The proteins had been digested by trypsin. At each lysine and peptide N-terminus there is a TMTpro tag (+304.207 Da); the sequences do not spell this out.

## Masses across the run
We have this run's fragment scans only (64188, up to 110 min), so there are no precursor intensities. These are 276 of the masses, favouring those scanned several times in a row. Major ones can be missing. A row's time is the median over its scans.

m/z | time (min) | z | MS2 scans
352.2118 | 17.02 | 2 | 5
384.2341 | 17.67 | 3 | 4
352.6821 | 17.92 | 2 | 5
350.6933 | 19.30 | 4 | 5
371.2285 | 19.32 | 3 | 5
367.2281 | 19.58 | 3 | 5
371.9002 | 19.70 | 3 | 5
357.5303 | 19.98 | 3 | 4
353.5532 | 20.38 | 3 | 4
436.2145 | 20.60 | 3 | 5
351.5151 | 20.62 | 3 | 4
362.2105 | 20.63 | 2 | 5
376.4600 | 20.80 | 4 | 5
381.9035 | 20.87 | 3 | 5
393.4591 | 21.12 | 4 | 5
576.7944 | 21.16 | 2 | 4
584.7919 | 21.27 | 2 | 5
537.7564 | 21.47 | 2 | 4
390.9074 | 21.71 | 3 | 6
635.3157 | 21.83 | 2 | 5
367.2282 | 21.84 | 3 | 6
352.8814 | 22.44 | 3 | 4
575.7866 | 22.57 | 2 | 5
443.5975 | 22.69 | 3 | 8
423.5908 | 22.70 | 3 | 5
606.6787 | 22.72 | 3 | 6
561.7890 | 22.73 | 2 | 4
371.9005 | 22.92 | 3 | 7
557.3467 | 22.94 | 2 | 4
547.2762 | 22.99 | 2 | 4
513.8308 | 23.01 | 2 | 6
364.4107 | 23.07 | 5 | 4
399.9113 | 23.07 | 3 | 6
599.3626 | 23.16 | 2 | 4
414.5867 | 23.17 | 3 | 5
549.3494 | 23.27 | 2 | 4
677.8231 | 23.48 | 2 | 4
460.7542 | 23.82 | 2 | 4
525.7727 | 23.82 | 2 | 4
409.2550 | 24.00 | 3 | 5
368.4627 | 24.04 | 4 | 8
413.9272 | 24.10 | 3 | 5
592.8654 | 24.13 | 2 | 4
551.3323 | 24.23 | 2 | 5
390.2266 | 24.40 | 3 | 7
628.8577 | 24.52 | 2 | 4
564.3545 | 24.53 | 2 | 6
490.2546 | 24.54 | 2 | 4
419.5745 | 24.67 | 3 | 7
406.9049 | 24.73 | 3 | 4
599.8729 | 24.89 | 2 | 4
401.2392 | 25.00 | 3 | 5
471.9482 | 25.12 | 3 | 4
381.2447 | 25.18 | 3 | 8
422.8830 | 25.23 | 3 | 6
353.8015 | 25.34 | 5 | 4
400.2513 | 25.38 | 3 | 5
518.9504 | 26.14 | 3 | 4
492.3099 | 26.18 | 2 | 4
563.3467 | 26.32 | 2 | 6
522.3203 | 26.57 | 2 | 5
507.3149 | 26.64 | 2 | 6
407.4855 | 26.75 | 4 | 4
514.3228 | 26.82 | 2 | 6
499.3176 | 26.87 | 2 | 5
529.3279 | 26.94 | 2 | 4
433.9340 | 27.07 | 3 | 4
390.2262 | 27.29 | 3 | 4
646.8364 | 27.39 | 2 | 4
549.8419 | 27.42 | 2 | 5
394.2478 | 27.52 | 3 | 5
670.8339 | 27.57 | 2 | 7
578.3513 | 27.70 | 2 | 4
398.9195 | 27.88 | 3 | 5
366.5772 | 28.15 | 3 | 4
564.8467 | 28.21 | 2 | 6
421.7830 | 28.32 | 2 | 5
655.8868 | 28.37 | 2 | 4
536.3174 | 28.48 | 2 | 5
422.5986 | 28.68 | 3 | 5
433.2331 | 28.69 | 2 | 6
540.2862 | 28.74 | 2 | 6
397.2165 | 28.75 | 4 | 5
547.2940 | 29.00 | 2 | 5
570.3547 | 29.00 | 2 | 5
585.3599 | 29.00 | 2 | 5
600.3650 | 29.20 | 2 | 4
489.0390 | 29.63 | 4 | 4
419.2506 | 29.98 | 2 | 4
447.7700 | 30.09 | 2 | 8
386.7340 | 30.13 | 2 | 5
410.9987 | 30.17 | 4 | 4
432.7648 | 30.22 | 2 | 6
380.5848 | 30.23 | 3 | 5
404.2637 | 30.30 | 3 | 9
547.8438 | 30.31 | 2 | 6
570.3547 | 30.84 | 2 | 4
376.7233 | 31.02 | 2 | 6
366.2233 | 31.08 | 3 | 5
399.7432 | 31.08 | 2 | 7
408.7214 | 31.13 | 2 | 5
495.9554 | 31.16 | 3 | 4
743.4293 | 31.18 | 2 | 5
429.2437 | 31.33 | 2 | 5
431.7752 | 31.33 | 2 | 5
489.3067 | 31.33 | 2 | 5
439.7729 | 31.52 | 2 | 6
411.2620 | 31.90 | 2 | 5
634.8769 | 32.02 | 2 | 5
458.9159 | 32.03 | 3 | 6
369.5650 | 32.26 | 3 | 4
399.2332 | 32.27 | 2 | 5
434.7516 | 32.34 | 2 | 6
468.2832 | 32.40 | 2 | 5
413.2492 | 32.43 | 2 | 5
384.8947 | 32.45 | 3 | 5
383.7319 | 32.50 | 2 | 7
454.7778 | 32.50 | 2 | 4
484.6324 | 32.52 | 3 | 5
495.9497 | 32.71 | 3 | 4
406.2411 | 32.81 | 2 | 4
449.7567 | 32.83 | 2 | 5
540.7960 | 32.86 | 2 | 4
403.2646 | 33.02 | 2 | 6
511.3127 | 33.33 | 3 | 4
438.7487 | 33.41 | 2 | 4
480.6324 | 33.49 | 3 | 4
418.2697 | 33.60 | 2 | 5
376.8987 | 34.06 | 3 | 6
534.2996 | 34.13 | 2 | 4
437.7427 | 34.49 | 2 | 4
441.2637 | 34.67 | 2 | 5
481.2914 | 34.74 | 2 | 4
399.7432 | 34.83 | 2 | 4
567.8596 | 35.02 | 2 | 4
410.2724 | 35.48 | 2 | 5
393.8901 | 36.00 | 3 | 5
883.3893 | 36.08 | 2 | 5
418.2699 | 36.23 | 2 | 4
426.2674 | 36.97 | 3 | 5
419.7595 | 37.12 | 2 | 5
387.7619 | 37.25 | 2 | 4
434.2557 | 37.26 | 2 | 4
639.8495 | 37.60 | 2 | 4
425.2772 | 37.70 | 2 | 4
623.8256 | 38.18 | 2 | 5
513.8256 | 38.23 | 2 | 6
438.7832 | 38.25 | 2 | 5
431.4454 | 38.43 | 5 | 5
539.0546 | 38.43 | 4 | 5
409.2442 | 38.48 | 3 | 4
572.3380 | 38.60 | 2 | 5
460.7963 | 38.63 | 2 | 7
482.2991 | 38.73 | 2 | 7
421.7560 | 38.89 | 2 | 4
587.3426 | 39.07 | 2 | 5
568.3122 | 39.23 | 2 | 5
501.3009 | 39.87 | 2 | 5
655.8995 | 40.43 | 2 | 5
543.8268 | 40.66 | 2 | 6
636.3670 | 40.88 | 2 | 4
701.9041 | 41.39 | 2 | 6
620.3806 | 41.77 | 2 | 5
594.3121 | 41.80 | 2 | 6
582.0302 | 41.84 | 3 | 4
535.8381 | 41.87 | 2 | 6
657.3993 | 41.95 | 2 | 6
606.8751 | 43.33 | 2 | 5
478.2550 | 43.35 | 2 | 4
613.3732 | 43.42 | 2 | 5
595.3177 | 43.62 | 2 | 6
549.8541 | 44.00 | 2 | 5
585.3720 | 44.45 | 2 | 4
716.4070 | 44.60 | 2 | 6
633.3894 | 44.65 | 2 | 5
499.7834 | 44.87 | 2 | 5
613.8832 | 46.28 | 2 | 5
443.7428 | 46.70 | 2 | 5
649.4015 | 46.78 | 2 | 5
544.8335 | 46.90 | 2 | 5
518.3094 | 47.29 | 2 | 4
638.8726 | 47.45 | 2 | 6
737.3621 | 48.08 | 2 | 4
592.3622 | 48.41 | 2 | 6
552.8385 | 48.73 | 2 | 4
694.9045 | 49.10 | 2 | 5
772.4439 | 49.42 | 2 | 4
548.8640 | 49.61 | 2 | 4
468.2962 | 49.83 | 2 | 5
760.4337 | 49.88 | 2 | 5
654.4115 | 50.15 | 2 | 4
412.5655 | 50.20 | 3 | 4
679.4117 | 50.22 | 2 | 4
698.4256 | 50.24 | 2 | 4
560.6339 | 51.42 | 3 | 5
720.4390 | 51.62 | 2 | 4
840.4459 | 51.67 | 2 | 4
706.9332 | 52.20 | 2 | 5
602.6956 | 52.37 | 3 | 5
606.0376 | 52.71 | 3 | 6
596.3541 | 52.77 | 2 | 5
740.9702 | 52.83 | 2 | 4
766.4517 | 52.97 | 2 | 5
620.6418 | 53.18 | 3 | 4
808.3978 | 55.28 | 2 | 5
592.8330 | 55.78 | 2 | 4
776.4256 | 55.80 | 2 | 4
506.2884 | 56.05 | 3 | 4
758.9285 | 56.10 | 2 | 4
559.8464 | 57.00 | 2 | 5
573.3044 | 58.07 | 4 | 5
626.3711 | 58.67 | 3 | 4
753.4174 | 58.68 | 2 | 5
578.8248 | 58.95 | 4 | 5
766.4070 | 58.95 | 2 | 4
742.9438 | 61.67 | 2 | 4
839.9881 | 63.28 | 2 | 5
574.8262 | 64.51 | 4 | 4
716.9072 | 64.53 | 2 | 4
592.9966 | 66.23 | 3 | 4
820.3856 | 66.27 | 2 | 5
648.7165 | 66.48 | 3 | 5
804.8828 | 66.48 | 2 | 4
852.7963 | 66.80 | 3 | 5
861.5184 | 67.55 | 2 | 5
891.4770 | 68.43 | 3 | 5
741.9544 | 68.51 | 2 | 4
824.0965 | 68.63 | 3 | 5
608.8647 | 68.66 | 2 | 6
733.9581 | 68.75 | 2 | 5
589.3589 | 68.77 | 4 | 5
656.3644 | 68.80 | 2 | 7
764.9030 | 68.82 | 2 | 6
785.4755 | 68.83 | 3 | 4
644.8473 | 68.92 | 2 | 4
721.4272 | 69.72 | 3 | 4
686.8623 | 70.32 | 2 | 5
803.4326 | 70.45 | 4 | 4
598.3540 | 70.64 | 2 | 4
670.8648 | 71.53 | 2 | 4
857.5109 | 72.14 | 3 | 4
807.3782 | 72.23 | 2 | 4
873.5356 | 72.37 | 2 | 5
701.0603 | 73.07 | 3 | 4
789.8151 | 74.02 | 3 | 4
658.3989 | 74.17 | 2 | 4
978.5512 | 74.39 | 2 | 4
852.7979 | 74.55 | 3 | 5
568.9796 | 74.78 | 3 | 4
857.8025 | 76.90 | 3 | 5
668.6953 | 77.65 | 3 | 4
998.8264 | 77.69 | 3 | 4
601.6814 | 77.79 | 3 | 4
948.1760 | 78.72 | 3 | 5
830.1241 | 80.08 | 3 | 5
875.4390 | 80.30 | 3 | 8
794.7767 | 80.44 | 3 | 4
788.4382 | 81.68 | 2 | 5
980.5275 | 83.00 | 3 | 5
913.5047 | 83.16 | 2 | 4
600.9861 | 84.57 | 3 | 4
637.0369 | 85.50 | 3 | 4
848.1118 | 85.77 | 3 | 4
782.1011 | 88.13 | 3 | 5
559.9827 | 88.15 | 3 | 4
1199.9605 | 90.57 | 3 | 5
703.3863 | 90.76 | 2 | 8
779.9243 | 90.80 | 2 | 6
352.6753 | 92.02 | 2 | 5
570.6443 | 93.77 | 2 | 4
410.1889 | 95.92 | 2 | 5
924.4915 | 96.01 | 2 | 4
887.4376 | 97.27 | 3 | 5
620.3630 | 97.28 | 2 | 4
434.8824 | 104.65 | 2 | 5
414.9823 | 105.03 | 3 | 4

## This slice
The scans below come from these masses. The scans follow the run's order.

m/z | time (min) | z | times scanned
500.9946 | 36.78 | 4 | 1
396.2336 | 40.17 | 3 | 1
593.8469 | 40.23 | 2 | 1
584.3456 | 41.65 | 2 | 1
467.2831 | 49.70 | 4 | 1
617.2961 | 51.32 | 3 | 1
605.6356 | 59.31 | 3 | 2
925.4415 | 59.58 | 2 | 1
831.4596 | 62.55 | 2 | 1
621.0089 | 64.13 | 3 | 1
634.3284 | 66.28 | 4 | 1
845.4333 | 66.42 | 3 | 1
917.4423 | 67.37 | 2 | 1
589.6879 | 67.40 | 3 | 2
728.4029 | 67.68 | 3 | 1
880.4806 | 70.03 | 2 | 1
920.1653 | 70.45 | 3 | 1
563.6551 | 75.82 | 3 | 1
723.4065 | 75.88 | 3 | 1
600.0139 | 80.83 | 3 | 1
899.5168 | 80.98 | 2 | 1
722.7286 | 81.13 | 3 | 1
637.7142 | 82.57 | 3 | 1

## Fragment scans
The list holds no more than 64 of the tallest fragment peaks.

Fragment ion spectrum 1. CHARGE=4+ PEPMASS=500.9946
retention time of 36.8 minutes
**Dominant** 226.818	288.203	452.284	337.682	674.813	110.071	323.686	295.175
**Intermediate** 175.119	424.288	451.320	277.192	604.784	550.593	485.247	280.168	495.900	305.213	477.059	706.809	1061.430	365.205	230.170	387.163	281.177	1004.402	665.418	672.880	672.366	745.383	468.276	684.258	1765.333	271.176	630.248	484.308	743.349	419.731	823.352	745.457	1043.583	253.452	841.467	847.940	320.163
Identified fragments: 175.119 = y1; 288.203 = y2; 280.168 = y4++; 337.682 = y5++; 604.784 = y9++; 706.809 = y11++; 452.284 = b1; 295.175 = b2++; 323.686 = b3++; 271.176 = y2-NH3; 674.813 = y11-CH4SO++; 424.288 = a1; 387.163 = int(DDR); 110.071 = Imm-H; 305.213 = cleaved tag
Assignment: FHGM[Oxidation]YQQDDRDIR - almost certain

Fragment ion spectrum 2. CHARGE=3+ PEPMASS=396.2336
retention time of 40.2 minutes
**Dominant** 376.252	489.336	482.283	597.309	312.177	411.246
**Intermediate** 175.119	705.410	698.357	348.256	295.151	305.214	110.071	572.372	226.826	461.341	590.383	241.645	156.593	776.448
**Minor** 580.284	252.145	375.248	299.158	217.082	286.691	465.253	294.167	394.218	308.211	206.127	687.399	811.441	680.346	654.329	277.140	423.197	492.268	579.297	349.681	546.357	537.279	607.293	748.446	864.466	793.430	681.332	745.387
Identified fragments: 175.119 = y1; 312.177 = y2; 156.593 = y2++; 411.246 = y3; 206.127 = y3++; 482.283 = y4; 241.645 = y4++; 597.309 = y5; 299.158 = y5++; 698.357 = y6; 349.681 = y6++; 811.441 = y7; 376.252 = b1; 489.336 = b2; 590.383 = b3; 705.410 = b4; 776.448 = b5; 294.167 = y2-H2O; 295.151 = y2-NH3; 394.218 = y3-NH3; 465.253 = y4-NH3; 579.297 = y5-H2O; 580.284 = y5-NH3; 680.346 = y6-H2O; 681.332 = y6-NH3; 793.430 = y7-H2O; 572.372 = b3-H2O; 687.399 = b4-H2O; 348.256 = a1; 461.341 = a2; 748.446 = a5; 217.082 = int(TD); 423.197 = int(DAVH); 110.071 = Imm-H; 305.214 = cleaved tag
Assignment: ALTDAVHR - almost certain

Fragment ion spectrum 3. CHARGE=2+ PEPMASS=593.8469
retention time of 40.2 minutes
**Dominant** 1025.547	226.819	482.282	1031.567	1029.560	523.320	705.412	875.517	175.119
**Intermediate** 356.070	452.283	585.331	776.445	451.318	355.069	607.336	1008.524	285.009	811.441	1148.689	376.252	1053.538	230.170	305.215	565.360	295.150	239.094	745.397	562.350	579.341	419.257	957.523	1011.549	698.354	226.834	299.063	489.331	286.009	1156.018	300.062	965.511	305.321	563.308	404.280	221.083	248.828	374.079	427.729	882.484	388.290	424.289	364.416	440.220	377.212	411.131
Same neutral mass as scan 2, at another charge and at about the same time. Shared peaks include scan 2's b1, b2, b4, b5, y1, y4, y6 and y7.
Identified fragments: 175.119 = y1; 482.282 = y4; 698.354 = y6; 811.441 = y7; 376.252 = b1; 489.331 = b2; 705.412 = b4; 776.445 = b5; 875.517 = b6; 295.150 = y2-NH3; 585.331 = precursor-NH3++; 305.215 = cleaved tag
Assignment: ALTDAVHR - almost certain

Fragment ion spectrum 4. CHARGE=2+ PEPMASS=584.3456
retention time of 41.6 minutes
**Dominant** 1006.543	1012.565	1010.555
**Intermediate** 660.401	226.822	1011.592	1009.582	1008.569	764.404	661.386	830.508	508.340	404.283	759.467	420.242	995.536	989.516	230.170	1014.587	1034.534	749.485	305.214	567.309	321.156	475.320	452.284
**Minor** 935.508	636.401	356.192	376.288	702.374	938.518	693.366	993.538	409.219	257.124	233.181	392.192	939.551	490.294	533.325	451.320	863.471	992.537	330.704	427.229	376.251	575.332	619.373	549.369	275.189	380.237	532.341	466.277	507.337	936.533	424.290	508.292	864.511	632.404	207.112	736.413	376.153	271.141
Identified fragments: 409.219 = y3; 508.292 = y4; 693.366 = y6; 764.404 = y7; 404.283 = b1; 475.320 = b2; 532.341 = b3; 660.401 = b4; 759.467 = b5; 830.508 = b6; 321.156 = y2-NH3; 392.192 = y3-NH3; 376.288 = a1; 632.404 = a4; 305.214 = cleaved tag
Assignment: VAGQVAYR - almost certain

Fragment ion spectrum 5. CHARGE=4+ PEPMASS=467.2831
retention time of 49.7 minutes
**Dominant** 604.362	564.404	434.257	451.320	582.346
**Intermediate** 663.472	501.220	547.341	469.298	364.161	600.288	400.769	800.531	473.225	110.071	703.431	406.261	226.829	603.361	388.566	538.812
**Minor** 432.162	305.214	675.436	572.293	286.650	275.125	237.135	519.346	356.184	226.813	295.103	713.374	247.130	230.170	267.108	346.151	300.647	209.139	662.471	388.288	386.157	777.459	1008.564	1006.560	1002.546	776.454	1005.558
Identified fragments: 451.320 = y1; 564.404 = y2; 663.472 = y3; 800.531 = y4; 400.769 = y4++; 469.298 = y5++; 582.346 = y7++; 388.566 = y7+++; 434.257 = b1; 547.341 = b2; 604.362 = b3; 703.431 = b4; 406.261 = a1; 519.346 = a2; 675.436 = a4; 209.139 = int(HV-CO); 237.135 = int(HV); 247.130 = int(HH-CO); 267.108 = int(EH); 275.125 = int(HH); 346.151 = int(PEH-H2O); 364.161 = int(PEH); 501.220 = int(PEHH); 600.288 = int(PEHHV); 713.374 = int(PEHHVI); 110.071 = Imm-H; 305.214 = cleaved tag
Assignment: ELGVPEHHVIK - almost certain

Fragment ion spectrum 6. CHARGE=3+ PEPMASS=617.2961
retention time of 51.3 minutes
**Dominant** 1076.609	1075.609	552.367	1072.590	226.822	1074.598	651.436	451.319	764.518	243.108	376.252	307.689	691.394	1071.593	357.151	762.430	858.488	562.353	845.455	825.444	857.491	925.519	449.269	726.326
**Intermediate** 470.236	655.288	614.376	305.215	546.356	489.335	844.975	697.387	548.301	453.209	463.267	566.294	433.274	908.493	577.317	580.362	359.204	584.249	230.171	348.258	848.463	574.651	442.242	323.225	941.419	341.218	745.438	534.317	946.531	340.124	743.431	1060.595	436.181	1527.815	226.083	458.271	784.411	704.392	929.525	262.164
Identified fragments: 453.209 = y3; 584.249 = y4; 655.288 = y5; 726.326 = y6; 941.419 = y8; 449.269 = b2; 562.353 = b3; 691.394 = b4; 762.430 = b5; 436.181 = y3-NH3; 305.215 = cleaved tag
Assignment: GSIEAM[Oxidation]TNAAMYDR - highly likely

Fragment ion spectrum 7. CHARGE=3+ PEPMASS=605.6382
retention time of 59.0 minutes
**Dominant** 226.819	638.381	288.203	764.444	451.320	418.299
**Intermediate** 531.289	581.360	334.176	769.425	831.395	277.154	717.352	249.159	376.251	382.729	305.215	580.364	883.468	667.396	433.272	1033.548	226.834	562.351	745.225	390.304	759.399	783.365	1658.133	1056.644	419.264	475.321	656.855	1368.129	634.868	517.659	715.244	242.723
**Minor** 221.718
Identified fragments: 288.203 = y2; 531.289 = y5; 717.352 = y7; 831.395 = y8; 418.299 = b1; 581.360 = b2; 638.381 = b3; 769.425 = b4; 883.468 = b5; 390.304 = a1; 305.215 = cleaved tag
Assignment: IYGMNTNGEGADLR - almost certain

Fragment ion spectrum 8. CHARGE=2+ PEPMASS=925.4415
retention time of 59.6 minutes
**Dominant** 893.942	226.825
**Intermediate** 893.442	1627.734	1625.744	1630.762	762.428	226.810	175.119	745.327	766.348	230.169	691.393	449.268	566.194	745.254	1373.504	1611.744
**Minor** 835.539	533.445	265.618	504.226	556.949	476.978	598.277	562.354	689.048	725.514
The same neutral mass as scan 6, at another charge, but 8 min later. Shared peaks include that scan's b2, b3, b4 and b5.
Identified fragments: 175.119 = y1; 449.268 = b2; 562.354 = b3; 691.393 = b4; 762.428 = b5; 893.442 = precursor-CH4SO++
Assignment: GSIEAM[Oxidation]TNAAMYDR - about even; else GSIEAMTNAAM[Oxidation]YDR - less likely

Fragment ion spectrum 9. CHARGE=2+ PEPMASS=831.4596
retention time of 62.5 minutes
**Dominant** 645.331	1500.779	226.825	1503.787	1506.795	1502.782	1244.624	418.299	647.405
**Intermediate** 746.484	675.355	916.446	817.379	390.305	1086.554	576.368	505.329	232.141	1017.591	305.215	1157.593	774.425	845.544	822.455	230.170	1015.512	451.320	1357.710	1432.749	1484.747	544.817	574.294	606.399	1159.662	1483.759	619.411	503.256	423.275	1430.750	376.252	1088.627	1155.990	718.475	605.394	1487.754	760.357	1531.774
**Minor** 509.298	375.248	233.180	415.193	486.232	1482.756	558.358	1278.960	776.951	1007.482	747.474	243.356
Identified fragments: 232.141 = y2; 503.256 = y5; 574.294 = y6; 645.331 = y7; 760.357 = y8; 817.379 = y9; 916.446 = y10; 1015.512 = y11; 1086.554 = y12; 1157.593 = y13; 1244.624 = y14; 418.299 = b1; 505.329 = b2; 576.368 = b3; 647.405 = b4; 845.544 = b6; 1017.591 = b8; 1088.627 = b9; 1159.662 = b10; 415.193 = y4-NH3; 486.232 = y5-NH3; 558.358 = b3-H2O; 390.305 = a1; 619.411 = a4; 822.455 = precursor-H2O++; 305.215 = cleaved tag
Assignment: LSAAVVGDAAAAEGR - almost certain

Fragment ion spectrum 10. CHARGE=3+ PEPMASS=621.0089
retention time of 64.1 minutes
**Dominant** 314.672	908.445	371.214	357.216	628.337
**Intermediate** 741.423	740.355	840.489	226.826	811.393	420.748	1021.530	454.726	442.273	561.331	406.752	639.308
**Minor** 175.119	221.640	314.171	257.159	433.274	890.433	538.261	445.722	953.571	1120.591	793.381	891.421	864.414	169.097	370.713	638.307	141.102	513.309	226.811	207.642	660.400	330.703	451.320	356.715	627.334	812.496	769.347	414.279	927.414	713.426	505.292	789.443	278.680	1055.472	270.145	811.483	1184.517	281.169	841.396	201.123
Identified fragments: 175.119 = y1; 538.261 = y4; 639.308 = y5; 740.355 = y6; 811.393 = y7; 908.445 = y8; 454.726 = y8++; 1021.530 = y9; 1120.591 = y10; 442.273 = b1; 221.640 = b1++; 513.309 = b2; 257.159 = b2++; 628.337 = b3; 314.672 = b3++; 741.423 = b4; 371.214 = b4++; 840.489 = b5; 420.748 = b5++; 953.571 = b6; 561.331 = b8++; 793.381 = y7-H2O; 890.433 = y8-H2O; 891.421 = y8-NH3; 445.722 = y8-H2O++; 414.279 = a1; 713.426 = a4; 812.496 = a5; 141.102 = int(PA-CO); 169.097 = int(PA); 270.145 = int(PAT)
Assignment: HADIVLPATTSFER - almost certain

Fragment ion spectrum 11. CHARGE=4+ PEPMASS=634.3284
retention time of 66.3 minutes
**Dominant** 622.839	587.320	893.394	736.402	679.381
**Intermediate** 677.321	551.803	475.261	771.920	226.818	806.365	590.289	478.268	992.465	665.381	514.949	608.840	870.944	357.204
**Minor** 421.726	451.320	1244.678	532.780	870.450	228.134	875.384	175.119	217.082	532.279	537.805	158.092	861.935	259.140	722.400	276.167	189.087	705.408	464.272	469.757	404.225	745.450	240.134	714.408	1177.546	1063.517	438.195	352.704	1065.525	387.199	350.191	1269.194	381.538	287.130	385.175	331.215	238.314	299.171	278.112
Identified fragments: 175.119 = y1; 276.167 = y2; 404.225 = y3; 475.261 = y4; 590.289 = y5; 677.321 = y6; 806.365 = y7; 893.394 = y8; 992.465 = y9; 1177.546 = y11; 357.204 = b3++; 421.726 = b4++; 478.268 = b5++; 551.803 = b6++; 587.320 = b7++; 1244.678 = b8; 622.839 = b8++; 679.381 = b9++; 736.402 = b10++; 771.920 = b11++; 514.949 = b11+++; 158.092 = y1-NH3; 259.140 = y2-NH3; 387.199 = y3-NH3; 875.384 = y8-H2O; 438.195 = y8-H2O++; 469.757 = b5-NH3++; 189.087 = int(SE-CO); 217.082 = int(SE); 228.134 = int(IN); 299.171 = int(AIN)
Assignment: RHDEIFAAINAVSESDAQTR - almost certain

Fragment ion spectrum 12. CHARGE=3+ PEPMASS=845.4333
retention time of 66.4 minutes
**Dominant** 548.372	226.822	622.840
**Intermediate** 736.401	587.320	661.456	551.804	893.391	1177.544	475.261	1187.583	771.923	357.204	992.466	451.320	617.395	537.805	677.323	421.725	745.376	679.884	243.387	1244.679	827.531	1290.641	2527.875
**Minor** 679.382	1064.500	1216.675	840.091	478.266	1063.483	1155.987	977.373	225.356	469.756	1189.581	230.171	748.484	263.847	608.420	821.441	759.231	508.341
Same neutral mass as scan 11, at another charge and at about the same time. Recurring here: that scan's b9++, b10++, b11++, y4, y6, y8, y9 and y11.
Identified fragments: 475.261 = y4; 677.323 = y6; 893.391 = y8; 992.466 = y9; 1177.544 = y11; 1290.641 = y12; 357.204 = b3++; 421.725 = b4++; 478.266 = b5++; 551.804 = b6++; 587.320 = b7++; 1244.679 = b8; 622.840 = b8++; 679.382 = b9++; 736.401 = b10++; 771.923 = b11++; 469.756 = b5-NH3++; 1216.675 = a8; 679.884 = b9++ 13C
Assignment: RHDEIFAAINAVSESDAQTR - almost certain

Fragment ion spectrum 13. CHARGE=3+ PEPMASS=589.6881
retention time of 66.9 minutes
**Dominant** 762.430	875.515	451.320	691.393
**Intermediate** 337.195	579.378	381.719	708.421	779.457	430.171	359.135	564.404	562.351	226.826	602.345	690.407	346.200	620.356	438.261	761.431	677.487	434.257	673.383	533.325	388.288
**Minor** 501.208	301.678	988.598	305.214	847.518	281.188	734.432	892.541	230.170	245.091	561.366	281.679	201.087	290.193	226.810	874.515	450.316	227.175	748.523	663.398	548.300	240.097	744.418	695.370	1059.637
Identified fragments: 451.320 = y1; 579.378 = y2; 290.193 = y2++; 708.421 = y3; 779.457 = y4; 892.541 = y5; 434.257 = b1; 533.325 = b2; 620.356 = b3; 691.393 = b4; 762.430 = b5; 875.515 = b6; 988.598 = b7; 1059.637 = b8; 561.366 = y2-H2O; 562.351 = y2-NH3; 281.679 = y2-NH3++; 690.407 = y3-H2O; 346.200 = y3-NH3++; 381.719 = y4-NH3++; 438.261 = y5-NH3++; 602.345 = b3-H2O; 673.383 = b4-H2O; 744.418 = b5-H2O; 663.398 = a4; 734.432 = a5; 847.518 = a6; 201.087 = int(AE); 227.175 = int(LL); 305.214 = cleaved tag
Assignment: EVSAALLAEQK - almost certain

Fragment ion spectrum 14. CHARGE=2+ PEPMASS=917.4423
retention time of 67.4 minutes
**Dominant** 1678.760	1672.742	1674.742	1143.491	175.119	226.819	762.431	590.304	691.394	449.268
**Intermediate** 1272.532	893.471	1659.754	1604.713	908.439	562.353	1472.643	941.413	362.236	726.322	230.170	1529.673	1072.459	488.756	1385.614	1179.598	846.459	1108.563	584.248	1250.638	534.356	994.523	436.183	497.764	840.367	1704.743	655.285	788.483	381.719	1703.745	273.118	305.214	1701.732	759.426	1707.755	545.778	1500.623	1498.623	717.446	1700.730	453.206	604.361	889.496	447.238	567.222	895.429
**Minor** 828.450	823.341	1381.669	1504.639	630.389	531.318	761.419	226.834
Compared with scan 6, the neutral mass is about 16.00 Da lighter. Shared peaks include scan 6's b3, b4, b5, y3, y4, y5, y6 and y8.
Identified fragments: 175.119 = y1; 453.206 = y3; 584.248 = y4; 655.285 = y5; 726.322 = y6; 840.367 = y7; 941.413 = y8; 1072.459 = y9; 1143.491 = y10; 1272.532 = y11; 1385.614 = y12; 1472.643 = y13; 362.236 = b1; 449.268 = b2; 562.353 = b3; 691.394 = b4; 762.431 = b5; 893.471 = b6; 994.523 = b7; 1108.563 = b8; 1179.598 = b9; 1250.638 = b10; 1381.669 = b11; 1659.754 = b13; 273.118 = y2-NH3; 436.183 = y3-NH3; 567.222 = y4-NH3; 823.341 = y7-NH3; 534.356 = a3; 908.439 = precursor-H2O++; 305.214 = cleaved tag
Assignment: GSIEAMTNAAMYDR - almost certain

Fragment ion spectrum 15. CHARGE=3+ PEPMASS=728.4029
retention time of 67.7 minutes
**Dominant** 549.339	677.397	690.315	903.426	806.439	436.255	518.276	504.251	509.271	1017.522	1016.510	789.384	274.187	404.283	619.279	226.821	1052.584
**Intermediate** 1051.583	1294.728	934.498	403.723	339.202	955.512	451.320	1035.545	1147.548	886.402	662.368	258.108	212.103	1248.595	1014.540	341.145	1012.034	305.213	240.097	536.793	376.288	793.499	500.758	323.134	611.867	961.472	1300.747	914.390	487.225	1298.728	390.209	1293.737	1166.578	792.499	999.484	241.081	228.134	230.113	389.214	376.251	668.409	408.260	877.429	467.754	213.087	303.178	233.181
Identified fragments: 274.187 = y2; 389.214 = y3; 961.472 = y8; 376.251 = b1; 611.867 = b6++; 668.409 = b7++; 955.512 = b12++; 305.213 = cleaved tag
Assignment: ALGEKDLWSADDVR - more likely than not
Apparently also in the isolation window: MIQEQTMLNVADNSGAR (3+, m/z 728.03): 303.178 = y3; 390.209 = y4; 504.251 = y5; 549.339 = b2; 619.279 = y6; 677.397 = b3; 690.315 = y7; 789.384 = y8; 806.439 = b4; 903.426 = y9; 934.498 = b5; 1016.510 = y10; 1035.545 = b6; 1147.548 = y11; 1166.578 = b7; 1248.595 = y12

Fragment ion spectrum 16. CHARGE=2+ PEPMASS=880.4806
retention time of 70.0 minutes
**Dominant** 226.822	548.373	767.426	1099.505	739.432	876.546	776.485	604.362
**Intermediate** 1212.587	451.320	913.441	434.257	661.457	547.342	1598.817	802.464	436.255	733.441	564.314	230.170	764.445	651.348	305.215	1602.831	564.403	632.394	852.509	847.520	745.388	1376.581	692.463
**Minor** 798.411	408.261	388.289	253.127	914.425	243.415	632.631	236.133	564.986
Identified fragments: 451.320 = y1; 548.373 = y2; 661.457 = y3; 776.485 = y4; 847.520 = y5; 436.255 = b1; 564.314 = b2; 651.348 = b3; 798.411 = b4; 913.441 = b5; 1099.505 = b7; 1212.587 = b8; 408.261 = a1; 305.215 = cleaved tag
Assignment: MQSFDADIPK - almost certain

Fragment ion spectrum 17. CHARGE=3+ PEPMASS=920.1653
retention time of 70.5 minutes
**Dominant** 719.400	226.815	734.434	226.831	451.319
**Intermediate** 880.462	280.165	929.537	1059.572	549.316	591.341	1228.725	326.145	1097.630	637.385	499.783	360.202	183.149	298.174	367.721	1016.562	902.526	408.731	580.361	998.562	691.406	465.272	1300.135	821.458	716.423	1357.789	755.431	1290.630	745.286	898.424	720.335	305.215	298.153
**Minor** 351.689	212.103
Identified fragments: 451.319 = y1; 580.361 = y2; 637.385 = y3; 734.434 = y4; 367.721 = y4++; 1059.572 = y7; 591.341 = b3; 719.400 = b4; 929.537 = b6; 1016.562 = b7; 1228.725 = b9; 716.423 = y4-H2O; 998.562 = b7-H2O; 1097.630 = b8-H2O; 691.406 = a4; 212.103 = int(PN); 280.165 = int(PIS-H2O); 298.174 = int(PIS); 326.145 = int(PNN); 305.215 = cleaved tag
Assignment: TNAQPISVIQIDDPNNPGEK - almost certain

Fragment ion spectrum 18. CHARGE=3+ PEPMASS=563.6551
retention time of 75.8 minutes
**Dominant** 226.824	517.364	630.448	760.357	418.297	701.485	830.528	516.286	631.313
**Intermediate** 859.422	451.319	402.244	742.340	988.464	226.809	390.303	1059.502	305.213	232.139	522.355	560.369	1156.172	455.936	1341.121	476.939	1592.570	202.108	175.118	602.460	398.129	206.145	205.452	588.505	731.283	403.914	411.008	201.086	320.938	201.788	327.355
Identified fragments: 175.118 = y1; 232.139 = y2; 402.244 = y4; 516.286 = y5; 631.313 = y6; 760.357 = y7; 859.422 = y8; 988.464 = y9; 1059.502 = y10; 418.297 = b1; 517.364 = b2; 630.448 = b3; 701.485 = b4; 830.528 = b5; 742.340 = y7-H2O; 390.303 = a1; 201.086 = int(AE); 305.213 = cleaved tag
Assignment: IVLAEVQ[Deamidated]DNGIGR - almost certain

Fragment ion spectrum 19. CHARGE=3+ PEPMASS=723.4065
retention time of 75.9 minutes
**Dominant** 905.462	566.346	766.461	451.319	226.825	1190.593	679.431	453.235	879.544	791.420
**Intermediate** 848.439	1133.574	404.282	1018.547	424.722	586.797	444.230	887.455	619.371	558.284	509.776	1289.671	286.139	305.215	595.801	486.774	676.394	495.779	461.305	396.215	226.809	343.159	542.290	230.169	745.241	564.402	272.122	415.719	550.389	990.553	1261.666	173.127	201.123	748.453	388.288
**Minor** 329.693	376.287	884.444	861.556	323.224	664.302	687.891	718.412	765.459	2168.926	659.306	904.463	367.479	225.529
Identified fragments: 451.319 = y1; 566.346 = y2; 679.431 = y3; 766.461 = y4; 879.544 = y5; 404.282 = b1; 461.305 = b2; 619.371 = b4; 676.394 = b5; 791.420 = b6; 848.439 = b7; 905.462 = b8; 1018.547 = b9; 1133.574 = b10; 1190.593 = b11; 1289.671 = b12; 748.453 = y4-H2O; 887.455 = b8-H2O; 376.287 = a1; 990.553 = a9; 1261.666 = a12; 173.127 = int(IS-CO); 201.123 = int(IS); 272.122 = int(DGV); 286.139 = int(GID); 343.159 = int(DGGI); 305.215 = cleaved tag
Assignment: VGGTGDGGIDGVISLDK - almost certain

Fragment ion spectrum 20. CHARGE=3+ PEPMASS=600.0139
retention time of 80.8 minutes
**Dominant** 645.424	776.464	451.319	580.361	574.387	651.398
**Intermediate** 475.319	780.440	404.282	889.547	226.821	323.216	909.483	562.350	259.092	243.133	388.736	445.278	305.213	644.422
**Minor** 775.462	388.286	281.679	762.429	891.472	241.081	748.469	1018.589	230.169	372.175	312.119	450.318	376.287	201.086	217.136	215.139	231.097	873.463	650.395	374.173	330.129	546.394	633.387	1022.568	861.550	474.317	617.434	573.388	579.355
Identified fragments: 451.319 = y1; 580.361 = y2; 651.398 = y3; 780.440 = y4; 909.483 = y5; 1022.568 = y6; 404.282 = b1; 475.319 = b2; 574.387 = b3; 645.424 = b4; 776.464 = b5; 889.547 = b6; 1018.589 = b7; 562.350 = y2-H2O; 281.679 = y2-H2O++; 633.387 = y3-H2O; 762.429 = y4-H2O; 891.472 = y5-H2O; 376.287 = a1; 546.394 = a3; 748.469 = a5; 861.550 = a6; 201.086 = int(EA); 215.139 = int(IE-CO); 231.097 = int(EE-CO); 241.081 = int(EE-H2O); 243.133 = int(IE); 259.092 = int(EE); 312.119 = int(EEA-H2O); 330.129 = int(EEA); 372.175 = int(IEE); 374.173 = int(MIE); 305.213 = cleaved tag
Assignment: VAVAMIEEAEK - almost certain

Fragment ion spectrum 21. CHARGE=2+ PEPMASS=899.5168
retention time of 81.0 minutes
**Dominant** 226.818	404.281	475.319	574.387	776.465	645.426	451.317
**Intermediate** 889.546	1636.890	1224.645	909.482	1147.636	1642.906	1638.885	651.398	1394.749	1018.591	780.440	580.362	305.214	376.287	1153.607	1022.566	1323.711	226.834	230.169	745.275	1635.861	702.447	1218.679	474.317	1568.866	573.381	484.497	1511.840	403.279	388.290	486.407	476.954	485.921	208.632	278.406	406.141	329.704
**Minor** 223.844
Same neutral mass as scan 20, at another charge and at about the same time. Shared peaks include scan 20's b6, b7, y1, y2, y3, y4, y5 and y6.
Identified fragments: 451.317 = y1; 580.362 = y2; 651.398 = y3; 780.440 = y4; 909.482 = y5; 1022.566 = y6; 1153.607 = y7; 1224.645 = y8; 1323.711 = y9; 1394.749 = y10; 404.281 = b1; 475.319 = b2; 574.387 = b3; 645.426 = b4; 776.465 = b5; 889.546 = b6; 1018.591 = b7; 1147.636 = b8; 1218.679 = b9; 376.287 = a1; 305.214 = cleaved tag
Assignment: VAVAMIEEAEK - almost certain

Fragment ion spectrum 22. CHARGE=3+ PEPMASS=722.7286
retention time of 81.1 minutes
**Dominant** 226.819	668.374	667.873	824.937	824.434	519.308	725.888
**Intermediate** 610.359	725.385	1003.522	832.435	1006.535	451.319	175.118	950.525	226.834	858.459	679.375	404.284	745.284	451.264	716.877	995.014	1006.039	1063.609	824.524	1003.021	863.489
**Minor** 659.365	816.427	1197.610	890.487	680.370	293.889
Identified fragments: 175.118 = y1; 451.264 = y3; 679.375 = y5; 863.489 = y7; 950.525 = y8; 1063.609 = y9; 610.359 = y10++; 667.873 = y11++; 725.385 = y12++; 824.434 = y14++; 404.284 = b1; 519.308 = b2; 832.435 = b5; 858.459 = b13++; 659.365 = y11-NH3++; 716.877 = y12-NH3++; 668.374 = y11++ 13C; 725.888 = y12++ 13C; 824.937 = y14++ 13C
Assignment: VDPTN[Deamidated]DRLSALVEIYR - almost certain

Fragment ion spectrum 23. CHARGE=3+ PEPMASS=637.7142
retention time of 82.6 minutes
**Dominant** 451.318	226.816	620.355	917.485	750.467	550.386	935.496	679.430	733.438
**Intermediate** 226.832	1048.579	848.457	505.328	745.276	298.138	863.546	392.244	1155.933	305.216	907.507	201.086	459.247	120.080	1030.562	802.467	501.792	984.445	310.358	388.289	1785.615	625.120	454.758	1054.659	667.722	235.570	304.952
Identified fragments: 451.318 = y1; 550.386 = y2; 679.430 = y3; 750.467 = y4; 863.546 = y5; 392.244 = b1; 505.328 = b2; 620.355 = b3; 733.438 = b4; 848.457 = b5; 935.496 = b6; 1048.579 = b7; 917.485 = b6-H2O; 1030.562 = b7-H2O; 907.507 = a6; 201.086 = int(AE); 305.216 = cleaved tag
Assignment: SLDLDSIIAEVK - almost certain

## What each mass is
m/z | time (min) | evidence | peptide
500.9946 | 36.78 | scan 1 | FHGM[Oxidation]YQQDDRDIR
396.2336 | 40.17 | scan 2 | ALTDAVHR
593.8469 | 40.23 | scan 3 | ALTDAVHR
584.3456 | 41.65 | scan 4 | VAGQVAYR
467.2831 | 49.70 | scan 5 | ELGVPEHHVIK
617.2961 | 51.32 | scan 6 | GSIEAM[Oxidation]TNAAMYDR
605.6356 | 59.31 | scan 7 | IYGMNTNGEGADLR
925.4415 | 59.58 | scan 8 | GSIEAM[Oxidation]TNAAMYDR (site uncertain)
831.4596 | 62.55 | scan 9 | LSAAVVGDAAAAEGR
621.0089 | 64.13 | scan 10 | HADIVLPATTSFER
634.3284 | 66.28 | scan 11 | RHDEIFAAINAVSESDAQTR
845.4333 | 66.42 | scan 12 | RHDEIFAAINAVSESDAQTR
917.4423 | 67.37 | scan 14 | GSIEAMTNAAMYDR
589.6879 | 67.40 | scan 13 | EVSAALLAEQK
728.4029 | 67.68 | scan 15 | ALGEKDLWSADDVR (uncertain)
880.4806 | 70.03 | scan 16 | MQSFDADIPK
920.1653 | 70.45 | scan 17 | TNAQPISVIQIDDPNNPGEK
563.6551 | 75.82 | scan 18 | IVLAEVQ[Deamidated]DNGIGR
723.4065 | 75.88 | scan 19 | VGGTGDGGIDGVISLDK
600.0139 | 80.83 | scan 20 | VAVAMIEEAEK
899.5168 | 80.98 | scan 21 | VAVAMIEEAEK
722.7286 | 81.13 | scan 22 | VDPTN[Deamidated]DRLSALVEIYR
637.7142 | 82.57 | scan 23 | SLDLDSIIAEVK